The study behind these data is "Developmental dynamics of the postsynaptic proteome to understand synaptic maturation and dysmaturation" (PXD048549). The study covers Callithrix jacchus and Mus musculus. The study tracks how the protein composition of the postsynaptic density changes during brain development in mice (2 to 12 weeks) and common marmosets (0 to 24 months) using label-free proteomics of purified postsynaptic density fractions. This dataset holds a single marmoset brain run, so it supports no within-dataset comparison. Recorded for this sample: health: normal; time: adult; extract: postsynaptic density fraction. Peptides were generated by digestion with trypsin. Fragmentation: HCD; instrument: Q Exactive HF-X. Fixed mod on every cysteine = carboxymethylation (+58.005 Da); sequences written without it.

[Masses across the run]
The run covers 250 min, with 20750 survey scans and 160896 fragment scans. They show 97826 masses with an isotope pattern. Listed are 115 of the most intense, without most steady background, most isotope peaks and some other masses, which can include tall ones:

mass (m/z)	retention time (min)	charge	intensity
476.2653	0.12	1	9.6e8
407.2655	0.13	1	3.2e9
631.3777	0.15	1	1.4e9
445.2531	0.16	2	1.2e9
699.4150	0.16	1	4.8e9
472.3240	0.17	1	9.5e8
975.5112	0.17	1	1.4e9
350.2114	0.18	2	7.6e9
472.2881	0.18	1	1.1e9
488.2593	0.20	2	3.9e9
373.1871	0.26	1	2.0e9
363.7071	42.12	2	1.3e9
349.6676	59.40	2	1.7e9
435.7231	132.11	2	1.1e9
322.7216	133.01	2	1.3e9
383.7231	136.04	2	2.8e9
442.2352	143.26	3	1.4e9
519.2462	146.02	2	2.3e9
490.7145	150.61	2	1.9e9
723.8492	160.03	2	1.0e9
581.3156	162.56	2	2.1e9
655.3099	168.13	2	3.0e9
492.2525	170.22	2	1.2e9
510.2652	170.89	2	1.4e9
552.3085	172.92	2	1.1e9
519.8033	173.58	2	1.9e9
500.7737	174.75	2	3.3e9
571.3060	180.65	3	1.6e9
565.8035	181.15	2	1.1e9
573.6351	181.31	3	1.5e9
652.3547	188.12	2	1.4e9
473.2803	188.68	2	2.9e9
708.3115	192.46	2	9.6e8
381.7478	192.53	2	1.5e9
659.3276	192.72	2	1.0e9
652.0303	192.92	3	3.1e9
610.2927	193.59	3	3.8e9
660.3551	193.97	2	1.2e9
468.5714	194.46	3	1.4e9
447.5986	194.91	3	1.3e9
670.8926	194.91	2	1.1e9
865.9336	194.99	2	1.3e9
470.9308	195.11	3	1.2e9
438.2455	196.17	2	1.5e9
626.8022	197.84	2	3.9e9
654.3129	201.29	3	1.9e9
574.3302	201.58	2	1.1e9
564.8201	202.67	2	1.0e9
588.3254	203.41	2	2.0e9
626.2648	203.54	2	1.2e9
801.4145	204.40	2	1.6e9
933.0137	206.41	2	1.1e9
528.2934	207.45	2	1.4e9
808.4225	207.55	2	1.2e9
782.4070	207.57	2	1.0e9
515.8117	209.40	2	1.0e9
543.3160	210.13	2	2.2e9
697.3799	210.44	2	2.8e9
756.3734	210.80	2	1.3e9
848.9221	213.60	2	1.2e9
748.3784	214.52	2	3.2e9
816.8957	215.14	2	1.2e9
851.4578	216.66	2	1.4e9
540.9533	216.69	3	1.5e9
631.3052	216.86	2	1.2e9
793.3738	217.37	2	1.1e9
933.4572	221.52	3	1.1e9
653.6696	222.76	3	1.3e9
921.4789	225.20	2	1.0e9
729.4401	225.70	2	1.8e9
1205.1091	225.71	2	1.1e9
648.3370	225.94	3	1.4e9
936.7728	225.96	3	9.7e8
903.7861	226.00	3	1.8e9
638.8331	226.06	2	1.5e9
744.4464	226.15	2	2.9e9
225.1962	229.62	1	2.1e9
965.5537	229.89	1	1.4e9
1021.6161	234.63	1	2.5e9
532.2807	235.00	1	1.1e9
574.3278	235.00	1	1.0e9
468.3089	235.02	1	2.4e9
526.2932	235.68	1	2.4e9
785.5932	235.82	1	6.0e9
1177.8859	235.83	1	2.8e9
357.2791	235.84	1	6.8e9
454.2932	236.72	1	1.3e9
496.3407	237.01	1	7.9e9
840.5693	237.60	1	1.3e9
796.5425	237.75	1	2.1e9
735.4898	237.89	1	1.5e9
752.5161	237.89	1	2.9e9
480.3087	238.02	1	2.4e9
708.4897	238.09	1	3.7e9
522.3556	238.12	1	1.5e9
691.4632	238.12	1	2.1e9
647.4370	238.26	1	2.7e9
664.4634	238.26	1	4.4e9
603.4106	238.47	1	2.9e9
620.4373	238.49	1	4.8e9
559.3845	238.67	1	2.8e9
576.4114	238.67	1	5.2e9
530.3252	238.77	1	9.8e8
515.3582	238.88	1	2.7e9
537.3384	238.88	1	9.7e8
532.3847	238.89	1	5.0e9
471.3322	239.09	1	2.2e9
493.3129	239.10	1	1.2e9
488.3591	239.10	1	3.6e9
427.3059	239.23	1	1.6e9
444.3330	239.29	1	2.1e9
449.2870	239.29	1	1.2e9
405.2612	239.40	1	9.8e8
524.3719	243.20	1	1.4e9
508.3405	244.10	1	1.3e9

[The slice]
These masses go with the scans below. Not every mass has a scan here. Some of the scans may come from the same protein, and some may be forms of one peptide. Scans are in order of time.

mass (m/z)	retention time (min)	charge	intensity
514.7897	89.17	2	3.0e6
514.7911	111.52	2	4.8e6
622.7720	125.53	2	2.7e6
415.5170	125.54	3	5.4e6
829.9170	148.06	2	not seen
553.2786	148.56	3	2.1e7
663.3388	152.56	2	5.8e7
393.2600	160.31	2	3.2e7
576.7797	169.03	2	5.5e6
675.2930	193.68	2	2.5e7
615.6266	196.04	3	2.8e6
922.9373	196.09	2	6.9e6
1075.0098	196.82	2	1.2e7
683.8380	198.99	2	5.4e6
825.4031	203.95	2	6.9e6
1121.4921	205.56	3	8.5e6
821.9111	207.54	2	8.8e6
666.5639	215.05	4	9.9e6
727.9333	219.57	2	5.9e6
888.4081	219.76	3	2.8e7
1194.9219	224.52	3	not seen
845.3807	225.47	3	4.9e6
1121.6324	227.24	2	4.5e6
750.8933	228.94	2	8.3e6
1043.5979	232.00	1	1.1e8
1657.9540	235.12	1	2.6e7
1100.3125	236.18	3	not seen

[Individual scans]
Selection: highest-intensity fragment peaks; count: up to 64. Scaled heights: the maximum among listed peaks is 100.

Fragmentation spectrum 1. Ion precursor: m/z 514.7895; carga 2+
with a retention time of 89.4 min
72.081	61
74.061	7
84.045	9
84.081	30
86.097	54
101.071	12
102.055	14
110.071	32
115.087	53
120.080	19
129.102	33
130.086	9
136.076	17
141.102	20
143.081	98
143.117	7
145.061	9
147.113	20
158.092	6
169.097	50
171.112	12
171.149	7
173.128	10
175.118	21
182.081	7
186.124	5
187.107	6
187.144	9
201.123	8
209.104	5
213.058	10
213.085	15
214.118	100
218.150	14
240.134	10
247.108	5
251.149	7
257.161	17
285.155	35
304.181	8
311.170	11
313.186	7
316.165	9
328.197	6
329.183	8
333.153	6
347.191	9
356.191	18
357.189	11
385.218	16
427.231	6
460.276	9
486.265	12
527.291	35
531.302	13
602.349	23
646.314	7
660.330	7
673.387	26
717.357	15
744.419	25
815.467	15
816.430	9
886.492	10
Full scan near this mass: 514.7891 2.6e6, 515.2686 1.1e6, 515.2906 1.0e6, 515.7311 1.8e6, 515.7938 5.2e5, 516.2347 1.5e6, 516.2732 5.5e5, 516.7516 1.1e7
Candidates:
1. AAAAAAAALEAK | 99%
From: Large ribosomal subunit protein uL4 (A0A2R8MNT4)
Matched peaks: 147.113 [y(1)] | 218.150 [y(2)] | 347.191 [y(3)] | 460.276 [y(4)] | 602.349 [y(6)] | 673.387 [y(7)] | 744.419 [y(8)] | 815.467 [y(9)] | 886.492 [y(10)] | 143.081 [b(2)] | 214.118 [b(3)] | 285.155 [b(4)] | 356.191 [b(5)] | 427.231 [b(6)] | 129.102 [y(1)-H2O] | 130.086 [y(1)-NH3] | 201.123 [y(2)-NH3] | 329.183 [y(3)-H2O] | 115.087 [a(2)] | 186.124 [a(3)] | 257.161 [a(4)] | 328.197 [a(5)] | 84.045 [Imm-E-H2O] | 84.081 [Imm-K-NH3] | 86.097 [Imm-L/I] | 102.055 [Imm-E]

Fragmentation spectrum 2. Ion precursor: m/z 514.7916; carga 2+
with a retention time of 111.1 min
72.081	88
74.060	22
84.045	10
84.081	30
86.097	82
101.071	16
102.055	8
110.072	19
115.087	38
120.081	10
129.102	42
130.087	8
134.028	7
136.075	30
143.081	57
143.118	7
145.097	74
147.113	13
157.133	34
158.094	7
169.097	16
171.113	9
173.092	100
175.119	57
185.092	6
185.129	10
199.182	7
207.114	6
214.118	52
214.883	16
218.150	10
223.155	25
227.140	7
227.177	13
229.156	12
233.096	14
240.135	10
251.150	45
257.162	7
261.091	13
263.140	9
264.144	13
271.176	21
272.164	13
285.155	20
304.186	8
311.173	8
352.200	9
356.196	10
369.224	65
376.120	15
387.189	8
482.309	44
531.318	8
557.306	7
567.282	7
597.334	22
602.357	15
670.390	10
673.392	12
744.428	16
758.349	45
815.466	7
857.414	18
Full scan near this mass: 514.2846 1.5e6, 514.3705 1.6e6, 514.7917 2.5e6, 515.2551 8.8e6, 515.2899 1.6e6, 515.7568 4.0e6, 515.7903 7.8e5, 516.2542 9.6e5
Same precursor as scan 1, but 22 min later. The peaks in common include that scan's b(4), b(5), y(1), y(2), y(6), y(7), y(8) and y(9).
Candidates:
1. AAAAAAAALEAK | 99%
From: Large ribosomal subunit protein uL4 (A0A2R8MNT4)
Matched peaks: 147.113 [y(1)] | 218.150 [y(2)] | 531.318 [y(5)] | 602.357 [y(6)] | 673.392 [y(7)] | 744.428 [y(8)] | 815.466 [y(9)] | 143.081 [b(2)] | 214.118 [b(3)] | 285.155 [b(4)] | 356.196 [b(5)] | 129.102 [y(1)-H2O] | 130.087 [y(1)-NH3] | 115.087 [a(2)] | 257.162 [a(4)] | 84.045 [Imm-E-H2O] | 84.081 [Imm-K-NH3] | 86.097 [Imm-L/I] | 102.055 [Imm-E]
Probably co-isolated: TAVCDIPPR, charge 2, m/z 515.26; its peaks: 173.092 [b(2)] | 175.119 [y(1)] | 369.224 [y(3)] | 482.309 [y(4)] | 597.334 [y(5)] | 758.349 [y(6)]

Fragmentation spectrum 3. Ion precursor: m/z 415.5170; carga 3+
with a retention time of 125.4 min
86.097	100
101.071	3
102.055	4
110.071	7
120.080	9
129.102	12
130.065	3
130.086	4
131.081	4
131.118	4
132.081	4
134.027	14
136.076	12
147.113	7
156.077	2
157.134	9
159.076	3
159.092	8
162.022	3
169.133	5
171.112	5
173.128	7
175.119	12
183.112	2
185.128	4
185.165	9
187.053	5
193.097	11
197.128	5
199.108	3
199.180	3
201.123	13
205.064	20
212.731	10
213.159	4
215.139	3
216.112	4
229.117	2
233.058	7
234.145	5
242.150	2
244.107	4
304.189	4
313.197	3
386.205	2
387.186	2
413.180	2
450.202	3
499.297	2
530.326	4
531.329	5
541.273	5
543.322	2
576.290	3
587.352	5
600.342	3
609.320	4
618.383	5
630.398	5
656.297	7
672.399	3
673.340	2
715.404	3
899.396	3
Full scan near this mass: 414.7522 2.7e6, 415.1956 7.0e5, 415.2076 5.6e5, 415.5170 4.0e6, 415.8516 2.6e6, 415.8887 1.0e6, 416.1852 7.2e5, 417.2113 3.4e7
Candidates:
1. CALGWDHQEK | 99%
From: Src substrate cortactin (CTTN, U3FT61)
Matched peaks: 147.113 [y(1)] | 541.273 [y(4)] | 656.297 [y(5)] | 899.396 [y(7)] | 450.202 [y(7)(2+)] | 233.058 [b(2)] | 129.102 [y(1)-H2O] | 130.086 [y(1)-NH3] | 386.205 [y(3)-H2O] | 387.186 [y(3)-NH3] | 413.180 [y(6)-NH3(2+)] | 134.027 [a(1)] | 205.064 [a(2)] | 157.134 [internal AL-CO] | 171.112 [internal LG] | 185.128 [internal AL] | 216.112 [internal GW-CO] | 242.150 [internal ALG] | 244.107 [internal GW] | 86.097 [Imm-L/I] | 101.071 [Imm-Q] | 102.055 [Imm-E] | 110.071 [Imm-H] | 159.092 [Imm-W]

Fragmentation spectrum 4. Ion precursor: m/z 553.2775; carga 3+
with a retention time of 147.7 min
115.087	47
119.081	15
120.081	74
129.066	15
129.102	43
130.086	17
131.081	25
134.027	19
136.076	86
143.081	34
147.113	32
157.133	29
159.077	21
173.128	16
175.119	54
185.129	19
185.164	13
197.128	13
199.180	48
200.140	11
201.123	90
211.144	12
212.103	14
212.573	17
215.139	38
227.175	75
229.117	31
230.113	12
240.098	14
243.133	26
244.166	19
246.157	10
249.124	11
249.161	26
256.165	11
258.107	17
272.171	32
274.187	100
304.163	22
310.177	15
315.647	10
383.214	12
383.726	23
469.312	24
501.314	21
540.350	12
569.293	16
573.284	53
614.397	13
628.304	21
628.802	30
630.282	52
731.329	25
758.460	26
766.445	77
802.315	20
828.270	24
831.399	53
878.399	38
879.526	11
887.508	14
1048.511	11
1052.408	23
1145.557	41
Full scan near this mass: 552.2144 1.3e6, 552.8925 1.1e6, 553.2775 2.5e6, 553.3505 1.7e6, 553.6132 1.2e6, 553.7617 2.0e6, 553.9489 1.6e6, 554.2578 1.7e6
Candidates:
1. AALEQPCEGSLTRPK | 99%
From: Complexin-2 (Cplx2, P84086, Mus musculus)
Matched peaks: 147.113 [y(1)] | 244.166 [y(2)] | 501.314 [y(4)] | 614.397 [y(5)] | 758.460 [y(7)] | 887.508 [y(8)] | 1048.511 [y(9)] | 1145.557 [y(10)] | 573.284 [y(10)(2+)] | 143.081 [b(2)] | 256.165 [b(3)] | 129.102 [y(1)-H2O] | 130.086 [y(1)-NH3] | 628.304 [y(11)-H2O(2+)] | 628.802 [y(11)-NH3(2+)] | 115.087 [a(2)]

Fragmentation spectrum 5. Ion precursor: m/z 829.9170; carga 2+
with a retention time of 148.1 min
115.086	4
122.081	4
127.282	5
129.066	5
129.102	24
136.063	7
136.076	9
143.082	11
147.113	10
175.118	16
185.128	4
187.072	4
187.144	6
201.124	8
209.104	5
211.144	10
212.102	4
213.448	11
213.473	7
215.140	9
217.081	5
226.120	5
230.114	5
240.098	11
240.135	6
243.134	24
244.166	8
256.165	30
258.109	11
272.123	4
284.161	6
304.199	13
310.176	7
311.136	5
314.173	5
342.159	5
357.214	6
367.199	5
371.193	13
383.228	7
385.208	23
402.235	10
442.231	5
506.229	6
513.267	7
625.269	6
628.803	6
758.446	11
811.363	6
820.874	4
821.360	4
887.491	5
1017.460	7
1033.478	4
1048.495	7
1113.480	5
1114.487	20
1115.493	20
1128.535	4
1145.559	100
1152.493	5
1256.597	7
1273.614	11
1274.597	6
Candidates:
1. AALEQPCEGSLTRPK at M+1 | 99%
From: Complexin-2 (Cplx2, P84086, Mus musculus)
Matched peaks: 147.113 [y(1)] | 244.166 [y(2)] | 758.446 [y(7)] | 887.491 [y(8)] | 1048.495 [y(9)] | 1145.559 [y(10)] | 1273.614 [y(11)] | 143.082 [b(2)] | 256.165 [b(3)] | 385.208 [b(4)] | 513.267 [b(5)] | 129.102 [y(1)-H2O] | 1128.535 [y(10)-NH3] | 1256.597 [y(11)-NH3] | 628.803 [y(11)-NH3(2+)] | 367.199 [b(4)-H2O] | 115.086 [a(2)] | 357.214 [a(4)] | 371.193 [internal LEQ] | 442.231 [internal ALEQ]

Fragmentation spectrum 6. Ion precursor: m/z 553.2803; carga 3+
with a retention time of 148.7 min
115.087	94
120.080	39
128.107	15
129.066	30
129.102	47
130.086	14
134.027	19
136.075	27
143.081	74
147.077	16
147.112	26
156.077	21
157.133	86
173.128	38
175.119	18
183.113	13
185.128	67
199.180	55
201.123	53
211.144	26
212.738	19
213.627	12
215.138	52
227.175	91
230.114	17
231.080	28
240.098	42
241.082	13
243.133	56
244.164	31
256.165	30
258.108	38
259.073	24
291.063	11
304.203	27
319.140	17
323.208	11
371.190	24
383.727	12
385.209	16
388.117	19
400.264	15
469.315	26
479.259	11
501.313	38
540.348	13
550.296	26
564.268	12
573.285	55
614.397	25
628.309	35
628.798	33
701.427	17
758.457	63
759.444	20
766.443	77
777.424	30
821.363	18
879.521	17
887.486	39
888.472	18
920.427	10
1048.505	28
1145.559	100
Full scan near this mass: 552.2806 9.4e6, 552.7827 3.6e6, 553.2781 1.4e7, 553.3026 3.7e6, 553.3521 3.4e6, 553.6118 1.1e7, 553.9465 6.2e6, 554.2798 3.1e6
Same precursor as scan 4. Shared peaks include scan 4's y(1), y(2), y(4), y(5), y(7), y(9), y(10) and y(10)(2+).
Candidates:
1. AALEQPCEGSLTRPK | 99%
From: Complexin-2 (Cplx2, P84086, Mus musculus)
Matched peaks: 147.112 [y(1)] | 244.164 [y(2)] | 400.264 [y(3)] | 501.313 [y(4)] | 614.397 [y(5)] | 701.427 [y(6)] | 758.457 [y(7)] | 887.486 [y(8)] | 1048.505 [y(9)] | 1145.559 [y(10)] | 573.285 [y(10)(2+)] | 143.081 [b(2)] | 256.165 [b(3)] | 385.209 [b(4)] | 129.102 [y(1)-H2O] | 130.086 [y(1)-NH3] | 628.309 [y(11)-H2O(2+)] | 628.798 [y(11)-NH3(2+)] | 115.087 [a(2)] | 371.190 [internal LEQ] | 388.117 [internal PCE]

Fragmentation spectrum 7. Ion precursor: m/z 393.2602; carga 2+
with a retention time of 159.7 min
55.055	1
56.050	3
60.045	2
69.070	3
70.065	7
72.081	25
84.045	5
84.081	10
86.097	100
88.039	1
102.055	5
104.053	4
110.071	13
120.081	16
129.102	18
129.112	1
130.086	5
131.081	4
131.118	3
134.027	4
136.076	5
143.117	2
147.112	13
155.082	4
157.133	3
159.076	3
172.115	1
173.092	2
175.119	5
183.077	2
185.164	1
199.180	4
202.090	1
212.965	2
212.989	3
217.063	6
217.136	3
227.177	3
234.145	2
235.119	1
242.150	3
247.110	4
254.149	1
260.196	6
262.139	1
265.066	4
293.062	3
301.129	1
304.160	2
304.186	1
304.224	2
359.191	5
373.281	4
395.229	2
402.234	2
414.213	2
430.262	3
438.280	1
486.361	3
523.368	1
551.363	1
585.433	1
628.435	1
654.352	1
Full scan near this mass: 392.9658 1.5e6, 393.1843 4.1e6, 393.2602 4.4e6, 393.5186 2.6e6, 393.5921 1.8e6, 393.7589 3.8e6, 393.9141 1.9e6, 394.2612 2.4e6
Candidates:
1. EAVLILK | 65%
2. EAVLLLK | 30%
I/L variants: identical fragment masses.
From: Large ribosomal subunit protein uL4 (A0A2R8MNT4)
Matched peaks, assuming the first: 147.112 [y(1)] | 260.196 [y(2)] | 373.281 [y(3)] | 486.361 [y(4)] | 585.433 [y(5)] | 129.102 [y(1)-H2O] | 130.086 [y(1)-NH3] | 183.077 [b(2)-H2O] | 395.229 [b(4)-H2O] | 102.055 [a(1)] | 173.092 [a(2)] | 72.081 [Imm-V] | 84.045 [Imm-E-H2O] | 84.081 [Imm-K-NH3] | 86.097 [Imm-L/I]

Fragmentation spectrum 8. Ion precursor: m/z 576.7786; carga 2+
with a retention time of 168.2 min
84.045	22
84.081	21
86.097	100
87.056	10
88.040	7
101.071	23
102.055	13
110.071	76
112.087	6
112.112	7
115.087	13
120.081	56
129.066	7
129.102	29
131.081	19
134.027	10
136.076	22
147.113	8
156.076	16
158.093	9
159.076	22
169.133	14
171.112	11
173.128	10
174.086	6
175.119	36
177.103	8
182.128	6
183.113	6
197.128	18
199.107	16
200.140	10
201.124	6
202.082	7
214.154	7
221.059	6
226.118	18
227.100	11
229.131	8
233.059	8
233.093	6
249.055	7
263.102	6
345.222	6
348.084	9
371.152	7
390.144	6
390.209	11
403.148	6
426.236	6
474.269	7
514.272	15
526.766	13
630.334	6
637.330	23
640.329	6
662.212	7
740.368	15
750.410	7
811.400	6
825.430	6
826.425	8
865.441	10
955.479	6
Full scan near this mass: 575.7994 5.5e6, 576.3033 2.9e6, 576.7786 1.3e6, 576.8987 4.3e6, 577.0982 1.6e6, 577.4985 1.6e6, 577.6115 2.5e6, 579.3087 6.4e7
Candidates:
1. SAEDIYEAVR | 99%
From: Serine protease HTRA2, mitochondrial (HTRA2, F7IP65)
Matched peaks: 175.119 [y(1)] | 345.222 [y(3)] | 474.269 [y(4)] | 637.330 [y(5)] | 750.410 [y(6)] | 865.441 [y(7)] | 159.076 [b(2)] | 403.148 [b(4)] | 158.093 [y(1)-NH3] | 131.081 [a(2)] | 84.045 [Imm-E-H2O] | 86.097 [Imm-L/I] | 88.040 [Imm-D] | 102.055 [Imm-E] | 112.087 [Imm-R-NH3] | 136.076 [Imm-Y]

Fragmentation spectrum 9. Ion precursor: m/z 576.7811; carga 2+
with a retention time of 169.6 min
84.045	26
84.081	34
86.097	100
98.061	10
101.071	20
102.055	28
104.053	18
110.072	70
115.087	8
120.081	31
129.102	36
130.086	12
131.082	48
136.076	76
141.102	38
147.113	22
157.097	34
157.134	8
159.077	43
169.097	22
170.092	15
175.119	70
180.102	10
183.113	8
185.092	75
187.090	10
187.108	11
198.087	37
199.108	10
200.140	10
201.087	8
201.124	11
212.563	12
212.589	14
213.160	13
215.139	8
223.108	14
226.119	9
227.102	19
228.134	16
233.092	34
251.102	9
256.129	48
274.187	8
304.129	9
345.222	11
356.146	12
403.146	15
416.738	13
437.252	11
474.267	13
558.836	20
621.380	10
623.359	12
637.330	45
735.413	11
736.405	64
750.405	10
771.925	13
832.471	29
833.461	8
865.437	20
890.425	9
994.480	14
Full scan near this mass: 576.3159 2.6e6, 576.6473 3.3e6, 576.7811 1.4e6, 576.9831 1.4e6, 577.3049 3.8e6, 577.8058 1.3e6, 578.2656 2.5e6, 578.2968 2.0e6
Same precursor as scan 8. Recurring here: that scan's b(2), b(4), y(1), y(3), y(4), y(5), y(6) and y(7).
Candidates:
1. SAEDIYEAVR | 99%
From: Serine protease HTRA2, mitochondrial (HTRA2, F7IP65)
Matched peaks: 175.119 [y(1)] | 274.187 [y(2)] | 345.222 [y(3)] | 474.267 [y(4)] | 637.330 [y(5)] | 750.405 [y(6)] | 865.437 [y(7)] | 994.480 [y(8)] | 159.077 [b(2)] | 403.146 [b(4)] | 131.082 [a(2)] | 84.045 [Imm-E-H2O] | 86.097 [Imm-L/I] | 102.055 [Imm-E] | 136.076 [Imm-Y]

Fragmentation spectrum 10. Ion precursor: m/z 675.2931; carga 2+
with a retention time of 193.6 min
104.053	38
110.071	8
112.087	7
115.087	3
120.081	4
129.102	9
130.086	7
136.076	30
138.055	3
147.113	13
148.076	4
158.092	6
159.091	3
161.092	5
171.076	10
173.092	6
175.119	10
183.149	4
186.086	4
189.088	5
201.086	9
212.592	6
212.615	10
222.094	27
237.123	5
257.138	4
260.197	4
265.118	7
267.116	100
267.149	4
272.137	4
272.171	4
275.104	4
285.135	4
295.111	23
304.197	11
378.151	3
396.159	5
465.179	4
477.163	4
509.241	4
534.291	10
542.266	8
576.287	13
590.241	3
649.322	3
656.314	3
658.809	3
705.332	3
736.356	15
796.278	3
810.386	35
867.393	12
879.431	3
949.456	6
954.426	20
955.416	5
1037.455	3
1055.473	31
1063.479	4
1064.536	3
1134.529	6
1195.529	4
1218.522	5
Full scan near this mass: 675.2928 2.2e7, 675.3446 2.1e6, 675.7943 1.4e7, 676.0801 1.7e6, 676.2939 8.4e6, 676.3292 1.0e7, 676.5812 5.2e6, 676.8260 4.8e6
Candidates:
1. MYTSMSDCLIK | 99%
From: Mitochondrial glutamate carrier 1 (SLC25A22, U3EZP8)
Matched peaks: 147.113 [y(1)] | 260.197 [y(2)] | 534.291 [y(4)] | 649.322 [y(5)] | 736.356 [y(6)] | 867.393 [y(7)] | 954.426 [y(8)] | 1055.473 [y(9)] | 295.111 [b(2)] | 396.159 [b(3)] | 129.102 [y(1)-H2O] | 130.086 [y(1)-NH3] | 1037.455 [y(9)-H2O] | 378.151 [b(3)-H2O] | 465.179 [b(4)-H2O] | 267.116 [a(2)] | 161.092 [internal TS-CO] | 171.076 [internal TS-H2O] | 189.088 [internal TS] | 237.123 [internal YT-CO] | 265.118 [internal YT] | 275.104 [internal CL] | 477.163 [internal SDCL] | 104.053 [Imm-M] | 136.076 [Imm-Y]

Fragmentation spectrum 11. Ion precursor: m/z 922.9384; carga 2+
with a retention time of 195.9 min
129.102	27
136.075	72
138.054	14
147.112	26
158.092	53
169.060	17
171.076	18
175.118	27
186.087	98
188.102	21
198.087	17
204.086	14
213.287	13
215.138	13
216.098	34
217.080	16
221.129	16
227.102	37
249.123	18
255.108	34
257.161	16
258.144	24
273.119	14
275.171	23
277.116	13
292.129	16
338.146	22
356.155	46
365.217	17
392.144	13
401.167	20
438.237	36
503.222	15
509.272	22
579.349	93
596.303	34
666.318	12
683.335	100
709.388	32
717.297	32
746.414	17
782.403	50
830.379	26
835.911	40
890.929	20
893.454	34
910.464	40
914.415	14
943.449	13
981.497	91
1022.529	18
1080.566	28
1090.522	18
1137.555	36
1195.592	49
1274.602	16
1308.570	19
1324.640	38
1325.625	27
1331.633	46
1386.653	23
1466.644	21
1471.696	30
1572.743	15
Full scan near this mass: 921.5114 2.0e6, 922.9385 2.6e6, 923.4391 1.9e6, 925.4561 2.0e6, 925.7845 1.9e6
Candidates:
1. NASTFEDVAQVSSAYQK | 99%
From: Src substrate cortactin (CTTN, U3FT61)
Matched peaks: 147.112 [y(1)] | 275.171 [y(2)] | 438.237 [y(3)] | 509.272 [y(4)] | 596.303 [y(5)] | 683.335 [y(6)] | 782.403 [y(7)] | 910.464 [y(8)] | 981.497 [y(9)] | 1080.566 [y(10)] | 1195.592 [y(11)] | 1324.640 [y(12)] | 1471.696 [y(13)] | 1572.743 [y(14)] | 186.087 [b(2)] | 273.119 [b(3)] | 129.102 [y(1)-H2O] | 257.161 [y(2)-H2O] | 258.144 [y(2)-NH3] | 169.060 [b(2)-NH3] | 255.108 [b(3)-H2O] | 356.155 [b(4)-H2O] | 503.222 [b(5)-H2O] | 158.092 [a(2)] | 914.415 [precursor-NH3(2+)] | 221.129 [internal TF-CO] | 249.123 [internal TF] | 277.116 [internal FE] | 292.129 [internal YQ] | 392.144 [internal FED] | 136.075 [Imm-Y]

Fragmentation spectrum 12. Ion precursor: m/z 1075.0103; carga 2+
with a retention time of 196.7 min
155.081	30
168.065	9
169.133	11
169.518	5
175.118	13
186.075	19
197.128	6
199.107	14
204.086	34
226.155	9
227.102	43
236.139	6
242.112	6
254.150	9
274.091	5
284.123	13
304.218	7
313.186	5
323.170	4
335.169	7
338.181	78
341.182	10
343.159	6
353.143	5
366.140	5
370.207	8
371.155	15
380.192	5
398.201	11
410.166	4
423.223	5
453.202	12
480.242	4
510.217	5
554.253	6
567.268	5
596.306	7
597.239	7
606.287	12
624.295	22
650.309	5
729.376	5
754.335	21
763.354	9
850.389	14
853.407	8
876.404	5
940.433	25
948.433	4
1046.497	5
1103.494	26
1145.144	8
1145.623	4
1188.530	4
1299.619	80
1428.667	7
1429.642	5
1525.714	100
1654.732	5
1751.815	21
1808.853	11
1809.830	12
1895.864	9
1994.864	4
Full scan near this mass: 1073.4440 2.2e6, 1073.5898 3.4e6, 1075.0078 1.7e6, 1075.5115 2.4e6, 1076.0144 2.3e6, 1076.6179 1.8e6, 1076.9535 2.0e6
Candidates:
1. GPVSGPEPEPVYSVEATDYR | 99%
From: Src substrate cortactin (CTTN, U3FT61)
Matched peaks: 175.118 [y(1)] | 338.181 [y(2)] | 453.202 [y(3)] | 554.253 [y(4)] | 754.335 [y(6)] | 853.407 [y(7)] | 940.433 [y(8)] | 1103.494 [y(9)] | 1299.619 [y(11)] | 650.309 [y(11)(2+)] | 1428.667 [y(12)] | 1525.714 [y(13)] | 763.354 [y(13)(2+)] | 1654.732 [y(14)] | 1751.815 [y(15)] | 876.404 [y(15)(2+)] | 1808.853 [y(16)] | 1895.864 [y(17)] | 948.433 [y(17)(2+)] | 155.081 [b(2)] | 254.150 [b(3)] | 341.182 [b(4)] | 398.201 [b(5)] | 624.295 [b(7)] | 850.389 [b(9)] | 1046.497 [b(11)] | 236.139 [b(3)-H2O] | 323.170 [b(4)-H2O] | 380.192 [b(5)-H2O] | 606.287 [b(7)-H2O] | 226.155 [a(3)] | 313.186 [a(4)] | 370.207 [a(5)] | 169.133 [internal PV-CO] | 197.128 [internal PV] | 199.107 [internal PE-CO] | 227.102 [internal PE] | 242.112 [internal SGP] | 284.123 [internal GPE] | 371.155 [internal SGPE] | 423.223 [internal PEPV]

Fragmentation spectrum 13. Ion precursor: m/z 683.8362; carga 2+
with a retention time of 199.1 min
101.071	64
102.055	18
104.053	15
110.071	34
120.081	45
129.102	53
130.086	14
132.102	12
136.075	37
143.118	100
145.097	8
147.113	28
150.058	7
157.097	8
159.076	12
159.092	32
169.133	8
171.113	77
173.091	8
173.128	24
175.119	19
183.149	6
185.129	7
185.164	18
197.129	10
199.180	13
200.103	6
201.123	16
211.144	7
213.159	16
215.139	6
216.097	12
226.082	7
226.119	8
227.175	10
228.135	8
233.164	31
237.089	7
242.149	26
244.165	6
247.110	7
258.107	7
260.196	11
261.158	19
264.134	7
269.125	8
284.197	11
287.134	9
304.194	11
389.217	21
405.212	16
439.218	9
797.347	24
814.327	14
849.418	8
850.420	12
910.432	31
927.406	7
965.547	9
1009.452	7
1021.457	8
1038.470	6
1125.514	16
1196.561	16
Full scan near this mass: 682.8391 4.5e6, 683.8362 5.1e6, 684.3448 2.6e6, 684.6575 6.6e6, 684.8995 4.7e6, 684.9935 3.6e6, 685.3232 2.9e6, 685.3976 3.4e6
Candidates:
1. AVASQLDCNFLK | 99%
From: 26S proteasome regulatory subunit 10B (Psmc6, P62334, Mus musculus)
Matched peaks: 147.113 [y(1)] | 260.196 [y(2)] | 797.347 [y(6)] | 910.432 [y(7)] | 1125.514 [y(9)] | 1196.561 [y(10)] | 171.113 [b(2)] | 242.149 [b(3)] | 129.102 [y(1)-H2O] | 130.086 [y(1)-NH3] | 1021.457 [y(8)-NH3] | 143.118 [a(2)] | 269.125 [internal ASQ-H2O] | 287.134 [internal ASQ] | 101.071 [Imm-Q] | 120.081 [Imm-F]

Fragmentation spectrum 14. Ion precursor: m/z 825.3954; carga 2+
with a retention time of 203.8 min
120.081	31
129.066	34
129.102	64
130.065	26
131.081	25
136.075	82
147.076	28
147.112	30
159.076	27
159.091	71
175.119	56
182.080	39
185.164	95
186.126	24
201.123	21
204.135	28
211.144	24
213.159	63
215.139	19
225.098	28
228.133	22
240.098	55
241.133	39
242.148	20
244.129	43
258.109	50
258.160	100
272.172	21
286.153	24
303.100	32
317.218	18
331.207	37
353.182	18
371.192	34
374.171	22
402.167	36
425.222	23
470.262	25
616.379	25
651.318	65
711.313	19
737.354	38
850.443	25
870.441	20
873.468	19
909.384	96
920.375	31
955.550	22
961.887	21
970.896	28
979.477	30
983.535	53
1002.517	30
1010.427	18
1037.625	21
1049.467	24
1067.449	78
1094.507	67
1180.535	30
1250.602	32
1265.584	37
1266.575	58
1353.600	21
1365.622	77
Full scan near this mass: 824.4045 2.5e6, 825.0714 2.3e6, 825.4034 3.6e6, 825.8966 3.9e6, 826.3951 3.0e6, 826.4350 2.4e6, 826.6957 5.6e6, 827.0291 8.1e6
Candidates:
1. VIEQLGTPCPEFMK | 90%
From: Stress-activated protein kinase JNK (MAPK10, A0A2R8NBQ6) (or a close relative)
Matched peaks: 147.112 [y(1)] | 425.222 [y(3)] | 651.318 [y(5)] | 909.384 [y(7)] | 1010.427 [y(8)] | 1067.449 [y(9)] | 1180.535 [y(10)] | 213.159 [b(2)] | 470.262 [b(4)] | 129.102 [y(1)-H2O] | 185.164 [a(2)] | 353.182 [internal IEQ-H2O] | 371.192 [internal IEQ] | 374.171 [internal PEF] | 120.081 [Imm-F]

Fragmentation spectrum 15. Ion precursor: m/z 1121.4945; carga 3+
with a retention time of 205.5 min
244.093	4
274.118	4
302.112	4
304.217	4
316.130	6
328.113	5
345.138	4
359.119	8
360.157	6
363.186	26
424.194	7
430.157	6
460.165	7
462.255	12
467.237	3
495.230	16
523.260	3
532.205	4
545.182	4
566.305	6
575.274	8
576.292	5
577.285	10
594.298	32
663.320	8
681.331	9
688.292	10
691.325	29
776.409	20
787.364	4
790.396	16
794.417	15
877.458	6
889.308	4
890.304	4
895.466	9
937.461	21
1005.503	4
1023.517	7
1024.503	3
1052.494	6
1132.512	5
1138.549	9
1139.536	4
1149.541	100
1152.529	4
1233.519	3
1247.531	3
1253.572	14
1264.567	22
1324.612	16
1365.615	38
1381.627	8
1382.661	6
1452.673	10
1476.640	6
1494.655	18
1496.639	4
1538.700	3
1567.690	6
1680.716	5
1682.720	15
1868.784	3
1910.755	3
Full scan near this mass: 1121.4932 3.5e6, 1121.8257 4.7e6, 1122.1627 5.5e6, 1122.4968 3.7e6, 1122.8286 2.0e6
Candidates:
1. ASAGHAVSITQDDAGADDWETDPDFVNDVSEK | 99%
From: Src substrate cortactin (CTTN, U3FT61)
Matched peaks: 363.186 [y(3)] | 462.255 [y(4)] | 577.285 [y(5)] | 691.325 [y(6)] | 790.396 [y(7)] | 937.461 [y(8)] | 1052.494 [y(9)] | 1149.541 [y(10)] | 575.274 [y(10)(2+)] | 1264.567 [y(11)] | 1365.615 [y(12)] | 1494.655 [y(13)] | 424.194 [b(5)] | 495.230 [b(6)] | 594.298 [b(7)] | 681.331 [b(8)] | 794.417 [b(9)] | 895.466 [b(10)] | 1023.517 [b(11)] | 1138.549 [b(12)] | 1253.572 [b(13)] | 1324.612 [b(14)] | 1381.627 [b(15)] | 1452.673 [b(16)] | 1567.690 [b(17)] | 1682.720 [b(18)] | 1132.512 [y(10)-NH3] | 1247.531 [y(11)-NH3] | 1476.640 [y(13)-H2O] | 576.292 [b(7)-H2O] | 663.320 [b(8)-H2O] | 776.409 [b(9)-H2O] | 877.458 [b(10)-H2O] | 1005.503 [b(11)-H2O] | 467.237 [a(6)] | 566.305 [a(7)] | 244.093 [internal QD] | 274.118 [internal DW-CO] | 302.112 [internal DW] | 316.130 [internal WE] | 328.113 [internal DPD] | 345.138 [internal TQD] | 359.119 [internal QDD] | 360.157 [internal PDF] | 430.157 [internal QDDA] | 460.165 [internal TQDD] | 532.205 [internal DWET] | 688.292 [internal PDFVND]

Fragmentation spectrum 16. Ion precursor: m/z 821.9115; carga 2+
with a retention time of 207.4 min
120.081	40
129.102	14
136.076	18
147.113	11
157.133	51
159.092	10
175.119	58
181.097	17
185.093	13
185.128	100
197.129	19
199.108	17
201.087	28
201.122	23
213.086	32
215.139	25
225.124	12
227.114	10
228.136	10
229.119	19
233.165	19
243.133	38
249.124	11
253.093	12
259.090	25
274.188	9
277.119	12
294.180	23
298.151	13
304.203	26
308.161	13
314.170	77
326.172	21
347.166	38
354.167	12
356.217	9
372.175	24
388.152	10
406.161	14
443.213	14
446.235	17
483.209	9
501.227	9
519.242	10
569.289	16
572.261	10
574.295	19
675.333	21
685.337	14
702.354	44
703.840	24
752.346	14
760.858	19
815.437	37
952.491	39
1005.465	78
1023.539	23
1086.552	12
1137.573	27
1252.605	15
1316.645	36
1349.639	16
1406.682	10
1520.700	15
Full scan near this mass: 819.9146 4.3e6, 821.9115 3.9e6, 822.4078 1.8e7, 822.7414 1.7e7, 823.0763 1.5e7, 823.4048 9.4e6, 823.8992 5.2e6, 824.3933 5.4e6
Candidates:
1. DPLPTLPLGCSSEVR at M+1 | 65%
From: Serine protease HTRA2, mitochondrial (HTRA2, F7IP65), if the peptide is right
Matched peaks: 175.119 [y(1)] | 274.188 [y(2)] | 1005.465 [y(9)] | 1316.645 [y(12)] | 213.086 [b(2)] | 326.172 [b(3)] | 308.161 [b(3)-H2O] | 185.093 [a(2)]

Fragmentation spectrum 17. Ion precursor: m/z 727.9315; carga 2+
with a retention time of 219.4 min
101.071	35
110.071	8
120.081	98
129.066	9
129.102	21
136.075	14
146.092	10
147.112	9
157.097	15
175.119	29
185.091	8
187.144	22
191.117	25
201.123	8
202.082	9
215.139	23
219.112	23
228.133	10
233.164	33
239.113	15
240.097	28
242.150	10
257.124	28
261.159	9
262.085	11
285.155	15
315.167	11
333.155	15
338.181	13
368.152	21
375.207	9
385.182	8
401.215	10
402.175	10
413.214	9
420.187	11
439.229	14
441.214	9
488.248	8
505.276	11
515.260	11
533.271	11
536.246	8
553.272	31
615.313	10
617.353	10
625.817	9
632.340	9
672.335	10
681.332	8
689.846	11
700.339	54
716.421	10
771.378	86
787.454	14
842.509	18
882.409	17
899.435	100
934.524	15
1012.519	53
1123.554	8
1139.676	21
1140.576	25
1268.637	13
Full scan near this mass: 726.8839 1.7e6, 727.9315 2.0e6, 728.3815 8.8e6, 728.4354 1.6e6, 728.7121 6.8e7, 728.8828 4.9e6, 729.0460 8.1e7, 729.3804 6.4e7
Candidates:
1. TLTPSILAELQLR | 45%
From: Serine protease HTRA2, mitochondrial (HTRA2, F7IP65), if the peptide is right
Matched peaks: 175.119 [y(1)] | 842.509 [y(7)] | 1139.676 [y(10)] | 215.139 [b(2)] | 187.144 [a(2)] | 101.071 [Imm-Q]

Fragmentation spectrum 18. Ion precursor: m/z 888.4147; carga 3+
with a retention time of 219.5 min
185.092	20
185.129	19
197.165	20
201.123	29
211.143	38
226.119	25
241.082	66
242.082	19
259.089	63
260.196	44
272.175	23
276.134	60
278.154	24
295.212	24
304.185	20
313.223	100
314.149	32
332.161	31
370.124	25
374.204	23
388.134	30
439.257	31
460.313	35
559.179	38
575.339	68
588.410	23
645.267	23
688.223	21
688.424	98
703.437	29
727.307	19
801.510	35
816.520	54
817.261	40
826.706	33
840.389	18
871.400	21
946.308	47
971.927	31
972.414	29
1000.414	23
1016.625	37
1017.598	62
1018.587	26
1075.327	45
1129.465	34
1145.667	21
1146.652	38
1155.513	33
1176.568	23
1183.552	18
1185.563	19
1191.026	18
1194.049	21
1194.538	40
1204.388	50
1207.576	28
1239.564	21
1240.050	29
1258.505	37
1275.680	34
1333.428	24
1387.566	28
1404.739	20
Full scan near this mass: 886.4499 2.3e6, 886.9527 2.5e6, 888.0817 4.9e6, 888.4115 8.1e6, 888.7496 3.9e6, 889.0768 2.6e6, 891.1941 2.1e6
Candidates:
1. KAIPAGCGDEEEEEEESILDTVLK at M+1 | 90%
From: Complexin-2 (Cplx2, P84086, Mus musculus)
Matched peaks: 260.196 [y(2)] | 460.313 [y(4)] | 575.339 [y(5)] | 688.424 [y(6)] | 801.510 [y(7)] | 1275.680 [y(11)] | 313.223 [b(3)] | 871.400 [b(9)] | 1387.566 [b(13)] | 295.212 [b(3)-H2O] | 226.119 [internal PAG] | 370.124 [internal EEE-H2O] | 388.134 [internal EEE] | 559.179 [internal PAGCGD]

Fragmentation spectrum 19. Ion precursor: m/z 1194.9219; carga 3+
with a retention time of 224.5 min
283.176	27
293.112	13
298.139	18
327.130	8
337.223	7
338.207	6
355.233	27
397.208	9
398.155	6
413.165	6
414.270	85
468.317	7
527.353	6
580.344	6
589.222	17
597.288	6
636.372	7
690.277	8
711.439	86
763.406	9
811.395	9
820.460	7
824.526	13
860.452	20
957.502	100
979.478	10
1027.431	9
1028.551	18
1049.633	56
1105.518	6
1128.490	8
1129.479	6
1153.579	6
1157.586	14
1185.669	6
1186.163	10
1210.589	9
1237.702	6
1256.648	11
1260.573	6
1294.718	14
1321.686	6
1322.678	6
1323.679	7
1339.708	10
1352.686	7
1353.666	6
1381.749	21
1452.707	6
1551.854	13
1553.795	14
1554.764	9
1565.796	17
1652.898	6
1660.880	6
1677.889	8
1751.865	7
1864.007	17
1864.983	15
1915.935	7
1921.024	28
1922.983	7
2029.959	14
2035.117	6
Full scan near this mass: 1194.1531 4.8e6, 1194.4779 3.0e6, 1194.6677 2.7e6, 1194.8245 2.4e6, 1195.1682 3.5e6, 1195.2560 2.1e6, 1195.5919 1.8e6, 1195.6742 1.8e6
Candidates:
1. ISVDDALQHPYINVWYDPAEVEAPPPQIYDK | 90%
From: Stress-activated protein kinase JNK (MAPK10, A0A2R8NBQ6)
Matched peaks: 763.406 [y(6)] | 860.452 [y(7)] | 957.502 [y(8)] | 1028.551 [y(9)] | 1157.586 [y(10)] | 1256.648 [y(11)] | 1553.795 [y(14)] | 979.478 [b(9)] | 1352.686 [b(12)] | 1565.796 [b(14)] | 1751.865 [b(15)] | 2029.959 [b(17)] | 397.208 [b(4)-H2O] | 1353.666 [b(24)-NH3(2+)] | 298.139 [internal PAE] | 413.165 [internal DPAE] | 597.288 [internal PAEVEA]

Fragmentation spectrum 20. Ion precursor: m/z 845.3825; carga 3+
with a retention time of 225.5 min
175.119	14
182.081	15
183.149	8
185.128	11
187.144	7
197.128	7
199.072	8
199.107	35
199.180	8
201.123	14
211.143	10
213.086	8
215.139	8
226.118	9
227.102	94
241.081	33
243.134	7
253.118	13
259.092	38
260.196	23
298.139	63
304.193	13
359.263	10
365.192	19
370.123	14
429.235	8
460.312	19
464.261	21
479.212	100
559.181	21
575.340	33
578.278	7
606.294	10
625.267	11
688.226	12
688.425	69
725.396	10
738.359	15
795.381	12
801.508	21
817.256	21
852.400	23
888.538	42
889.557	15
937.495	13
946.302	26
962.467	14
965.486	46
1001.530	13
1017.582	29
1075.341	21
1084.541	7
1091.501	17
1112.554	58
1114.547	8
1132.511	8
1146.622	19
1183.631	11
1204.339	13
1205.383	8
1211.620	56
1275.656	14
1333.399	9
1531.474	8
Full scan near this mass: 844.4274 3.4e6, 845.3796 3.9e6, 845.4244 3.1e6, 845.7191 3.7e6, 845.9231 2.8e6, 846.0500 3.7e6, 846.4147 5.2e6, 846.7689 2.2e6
Candidates:
1. AIPAGCGDEEEEEEESILDTVLK | 99%
From: Complexin-2 (Cplx2, P84086, Mus musculus)
Matched peaks: 260.196 [y(2)] | 359.263 [y(3)] | 460.312 [y(4)] | 575.340 [y(5)] | 688.425 [y(6)] | 801.508 [y(7)] | 888.538 [y(8)] | 1017.582 [y(9)] | 1146.622 [y(10)] | 1275.656 [y(11)] | 185.128 [b(2)] | 226.118 [internal PAG] | 429.235 [internal SILD] | 559.181 [internal PAGCGD]

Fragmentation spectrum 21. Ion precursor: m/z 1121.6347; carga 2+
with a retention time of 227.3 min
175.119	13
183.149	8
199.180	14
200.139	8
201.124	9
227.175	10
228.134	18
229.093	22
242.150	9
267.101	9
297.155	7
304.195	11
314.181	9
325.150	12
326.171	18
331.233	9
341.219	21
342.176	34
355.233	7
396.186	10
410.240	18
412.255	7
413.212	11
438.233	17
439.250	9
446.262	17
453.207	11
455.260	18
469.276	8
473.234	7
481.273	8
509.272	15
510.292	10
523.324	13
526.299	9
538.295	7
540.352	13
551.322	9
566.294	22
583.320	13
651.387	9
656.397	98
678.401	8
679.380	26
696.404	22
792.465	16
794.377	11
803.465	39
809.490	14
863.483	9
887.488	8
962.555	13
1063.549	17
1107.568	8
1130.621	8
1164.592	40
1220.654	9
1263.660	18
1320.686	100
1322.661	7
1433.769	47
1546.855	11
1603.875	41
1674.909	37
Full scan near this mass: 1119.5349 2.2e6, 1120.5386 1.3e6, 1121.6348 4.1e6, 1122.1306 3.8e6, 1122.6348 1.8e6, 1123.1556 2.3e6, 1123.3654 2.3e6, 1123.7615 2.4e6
Candidates:
1. LINGGIAGLIGVTCVFPIDLAK | 99%
From: Mitochondrial glutamate carrier 1 (SLC25A22, U3EZP8)
Matched peaks: 331.233 [y(3)] | 446.262 [y(4)] | 656.397 [y(6)] | 803.465 [y(7)] | 1063.549 [y(9)] | 1164.592 [y(10)] | 1263.660 [y(11)] | 1320.686 [y(12)] | 1433.769 [y(13)] | 1546.855 [y(14)] | 1603.875 [y(15)] | 1674.909 [y(16)] | 227.175 [b(2)] | 341.219 [b(3)] | 455.260 [b(5)] | 696.404 [b(8)] | 809.490 [b(9)] | 200.139 [y(2)-H2O] | 201.124 [y(2)-NH3] | 438.233 [b(5)-NH3] | 551.322 [b(6)-NH3] | 679.380 [b(8)-NH3] | 792.465 [b(9)-NH3] | 199.180 [a(2)] | 228.134 [internal IN] | 229.093 [internal NGG] | 242.150 [internal GIA] | 326.171 [internal PID] | 342.176 [internal INGG] | 355.233 [internal IAGL] | 510.292 [internal PIDLA]

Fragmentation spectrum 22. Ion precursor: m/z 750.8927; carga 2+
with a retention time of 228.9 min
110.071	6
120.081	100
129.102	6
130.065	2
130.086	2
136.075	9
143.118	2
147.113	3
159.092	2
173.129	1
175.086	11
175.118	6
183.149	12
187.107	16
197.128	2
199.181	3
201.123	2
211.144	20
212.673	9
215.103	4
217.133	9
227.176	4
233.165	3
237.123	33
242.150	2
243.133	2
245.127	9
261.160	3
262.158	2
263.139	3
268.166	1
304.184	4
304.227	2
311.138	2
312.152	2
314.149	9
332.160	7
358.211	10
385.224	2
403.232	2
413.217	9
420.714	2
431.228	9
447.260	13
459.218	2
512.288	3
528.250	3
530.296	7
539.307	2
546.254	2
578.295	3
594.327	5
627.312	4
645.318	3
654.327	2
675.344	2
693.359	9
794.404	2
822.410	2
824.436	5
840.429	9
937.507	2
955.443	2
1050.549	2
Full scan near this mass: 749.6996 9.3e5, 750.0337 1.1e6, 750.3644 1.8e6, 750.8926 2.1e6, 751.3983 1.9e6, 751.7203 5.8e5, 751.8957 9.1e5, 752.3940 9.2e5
Candidates:
1. DVPFSVVYFPLFA | 99%
From: Mitochondrial glutamate carrier 1 (SLC25A22, U3EZP8)
Matched peaks: 237.123 [y(2)] | 447.260 [y(4)] | 594.327 [y(5)] | 215.103 [b(2)] | 312.152 [b(3)] | 459.218 [b(4)] | 546.254 [b(5)] | 645.318 [b(6)] | 528.250 [b(5)-H2O] | 627.312 [b(6)-H2O] | 187.107 [a(2)] | 431.228 [a(4)] | 183.149 [internal PL-CO] | 197.128 [internal VP] | 211.144 [internal PL] | 217.133 [internal PF-CO] | 233.165 [internal LF-CO] | 245.127 [internal PF] | 261.160 [internal LF] | 263.139 [internal VY] | 311.138 [internal YF] | 314.149 [internal PFS-H2O] | 332.160 [internal PFS] | 358.211 [internal FPL] | 530.296 [internal PFSVV] | 693.359 [internal PFSVVY] | 120.081 [Imm-F] | 136.075 [Imm-Y]

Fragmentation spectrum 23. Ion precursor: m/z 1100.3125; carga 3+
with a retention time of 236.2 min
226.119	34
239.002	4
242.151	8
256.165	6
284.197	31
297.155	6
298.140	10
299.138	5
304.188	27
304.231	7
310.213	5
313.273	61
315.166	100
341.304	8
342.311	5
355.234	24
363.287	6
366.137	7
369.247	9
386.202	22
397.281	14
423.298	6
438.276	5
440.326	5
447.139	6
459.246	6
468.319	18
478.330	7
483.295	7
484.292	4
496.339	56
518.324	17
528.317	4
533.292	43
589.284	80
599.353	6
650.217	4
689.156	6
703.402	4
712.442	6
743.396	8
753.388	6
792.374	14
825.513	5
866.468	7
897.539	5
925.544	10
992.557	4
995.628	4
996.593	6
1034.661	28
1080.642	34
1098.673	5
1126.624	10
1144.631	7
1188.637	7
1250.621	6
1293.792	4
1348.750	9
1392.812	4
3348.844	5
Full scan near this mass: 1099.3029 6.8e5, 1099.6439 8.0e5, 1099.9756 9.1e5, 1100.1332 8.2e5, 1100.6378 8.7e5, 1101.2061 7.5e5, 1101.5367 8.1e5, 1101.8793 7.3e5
Candidates:
1. ALVIAPLFGIAQVVYFLGIAESLLGLLQAPQA at M+3 | 90%
From: Mitochondrial glutamate carrier 1 (SLC25A22, U3EZP8)
Matched peaks: 315.166 [y(3)] | 386.202 [y(4)] | 284.197 [b(3)] | 397.281 [b(4)] | 468.319 [b(5)] | 995.628 [b(10)] | 1293.792 [b(13)] | 297.155 [y(3)-H2O] | 298.140 [y(3)-NH3] | 440.326 [a(5)] | 242.151 [internal GIA] | 355.234 [internal LLQ] | 528.317 [internal PLFGI] | 599.353 [internal PLFGIA]

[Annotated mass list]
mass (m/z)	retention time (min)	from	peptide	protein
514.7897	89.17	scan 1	AAAAAAAALEAK	Large ribosomal subunit protein uL4 (A0A2R8MNT4)
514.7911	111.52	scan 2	AAAAAAAALEAK	Large ribosomal subunit protein uL4 (A0A2R8MNT4)
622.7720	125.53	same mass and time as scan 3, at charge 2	CALGWDHQEK	CTTN
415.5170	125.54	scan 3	CALGWDHQEK	CTTN
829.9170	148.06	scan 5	AALEQPCEGSLTRPK at M+1	Cplx2
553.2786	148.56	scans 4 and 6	AALEQPCEGSLTRPK	Cplx2
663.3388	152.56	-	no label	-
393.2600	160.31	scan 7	EAVLILK (I or L uncertain)	Large ribosomal subunit protein uL4 (A0A2R8MNT4)
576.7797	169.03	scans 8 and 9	SAEDIYEAVR	HTRA2
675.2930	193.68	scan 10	MYTSMSDCLIK	SLC25A22
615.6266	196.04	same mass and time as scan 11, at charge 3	NASTFEDVAQVSSAYQK	CTTN
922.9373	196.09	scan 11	NASTFEDVAQVSSAYQK	CTTN
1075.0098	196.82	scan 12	GPVSGPEPEPVYSVEATDYR	CTTN
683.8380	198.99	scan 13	AVASQLDCNFLK	Psmc6
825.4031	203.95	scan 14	VIEQLGTPCPEFMK	MAPK10 (or a close relative)
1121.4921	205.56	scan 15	ASAGHAVSITQDDAGADDWETDPDFVNDVSEK	CTTN
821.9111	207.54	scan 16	DPLPTLPLGCSSEVR at M+1 (uncertain)	HTRA2, if the peptide is right
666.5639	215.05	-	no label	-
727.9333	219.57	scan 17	TLTPSILAELQLR (only a guess)	HTRA2, if the peptide is right
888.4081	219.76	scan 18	KAIPAGCGDEEEEEEESILDTVLK at M+1	Cplx2
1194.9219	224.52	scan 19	ISVDDALQHPYINVWYDPAEVEAPPPQIYDK	MAPK10
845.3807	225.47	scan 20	AIPAGCGDEEEEEEESILDTVLK	Cplx2
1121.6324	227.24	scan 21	LINGGIAGLIGVTCVFPIDLAK	SLC25A22
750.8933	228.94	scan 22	DVPFSVVYFPLFA	SLC25A22
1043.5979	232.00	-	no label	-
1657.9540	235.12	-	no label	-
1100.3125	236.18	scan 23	ALVIAPLFGIAQVVYFLGIAESLLGLLQAPQA at M+3	SLC25A22

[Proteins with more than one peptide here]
- Scans 1, 2 and 7: 2 peptides of Large ribosomal subunit protein uL4 (A0A2R8MNT4). These scans cover residues 147-153 and 335-346 of its 418 residues.
- Scans 3, 11, 12 and 15: 4 peptides of Src substrate cortactin (CTTN, U3FT61). These scans cover residues 4-35, 246-255, 320-336 and 435-454 of its 550 residues.
- Scans 4, 5, 6, 18 and 20: 3 peptides of Complexin-2 (Cplx2, P84086, Mus musculus). These scans cover residues 84-122 of its 134 residues.
- Scans 10, 21, 22 and 23: 4 peptides of Mitochondrial glutamate carrier 1 (SLC25A22, U3EZP8). These scans cover residues 12-33, 45-55, 197-209 and 292-323 of its 323 residues.
- Scans 14 and 19: 2 peptides of Stress-activated protein kinase JNK (MAPK10, A0A2R8NBQ6). These scans cover residues 275-288 and 348-378 of its 552 residues. 1 of the peptides could also come from a close relative.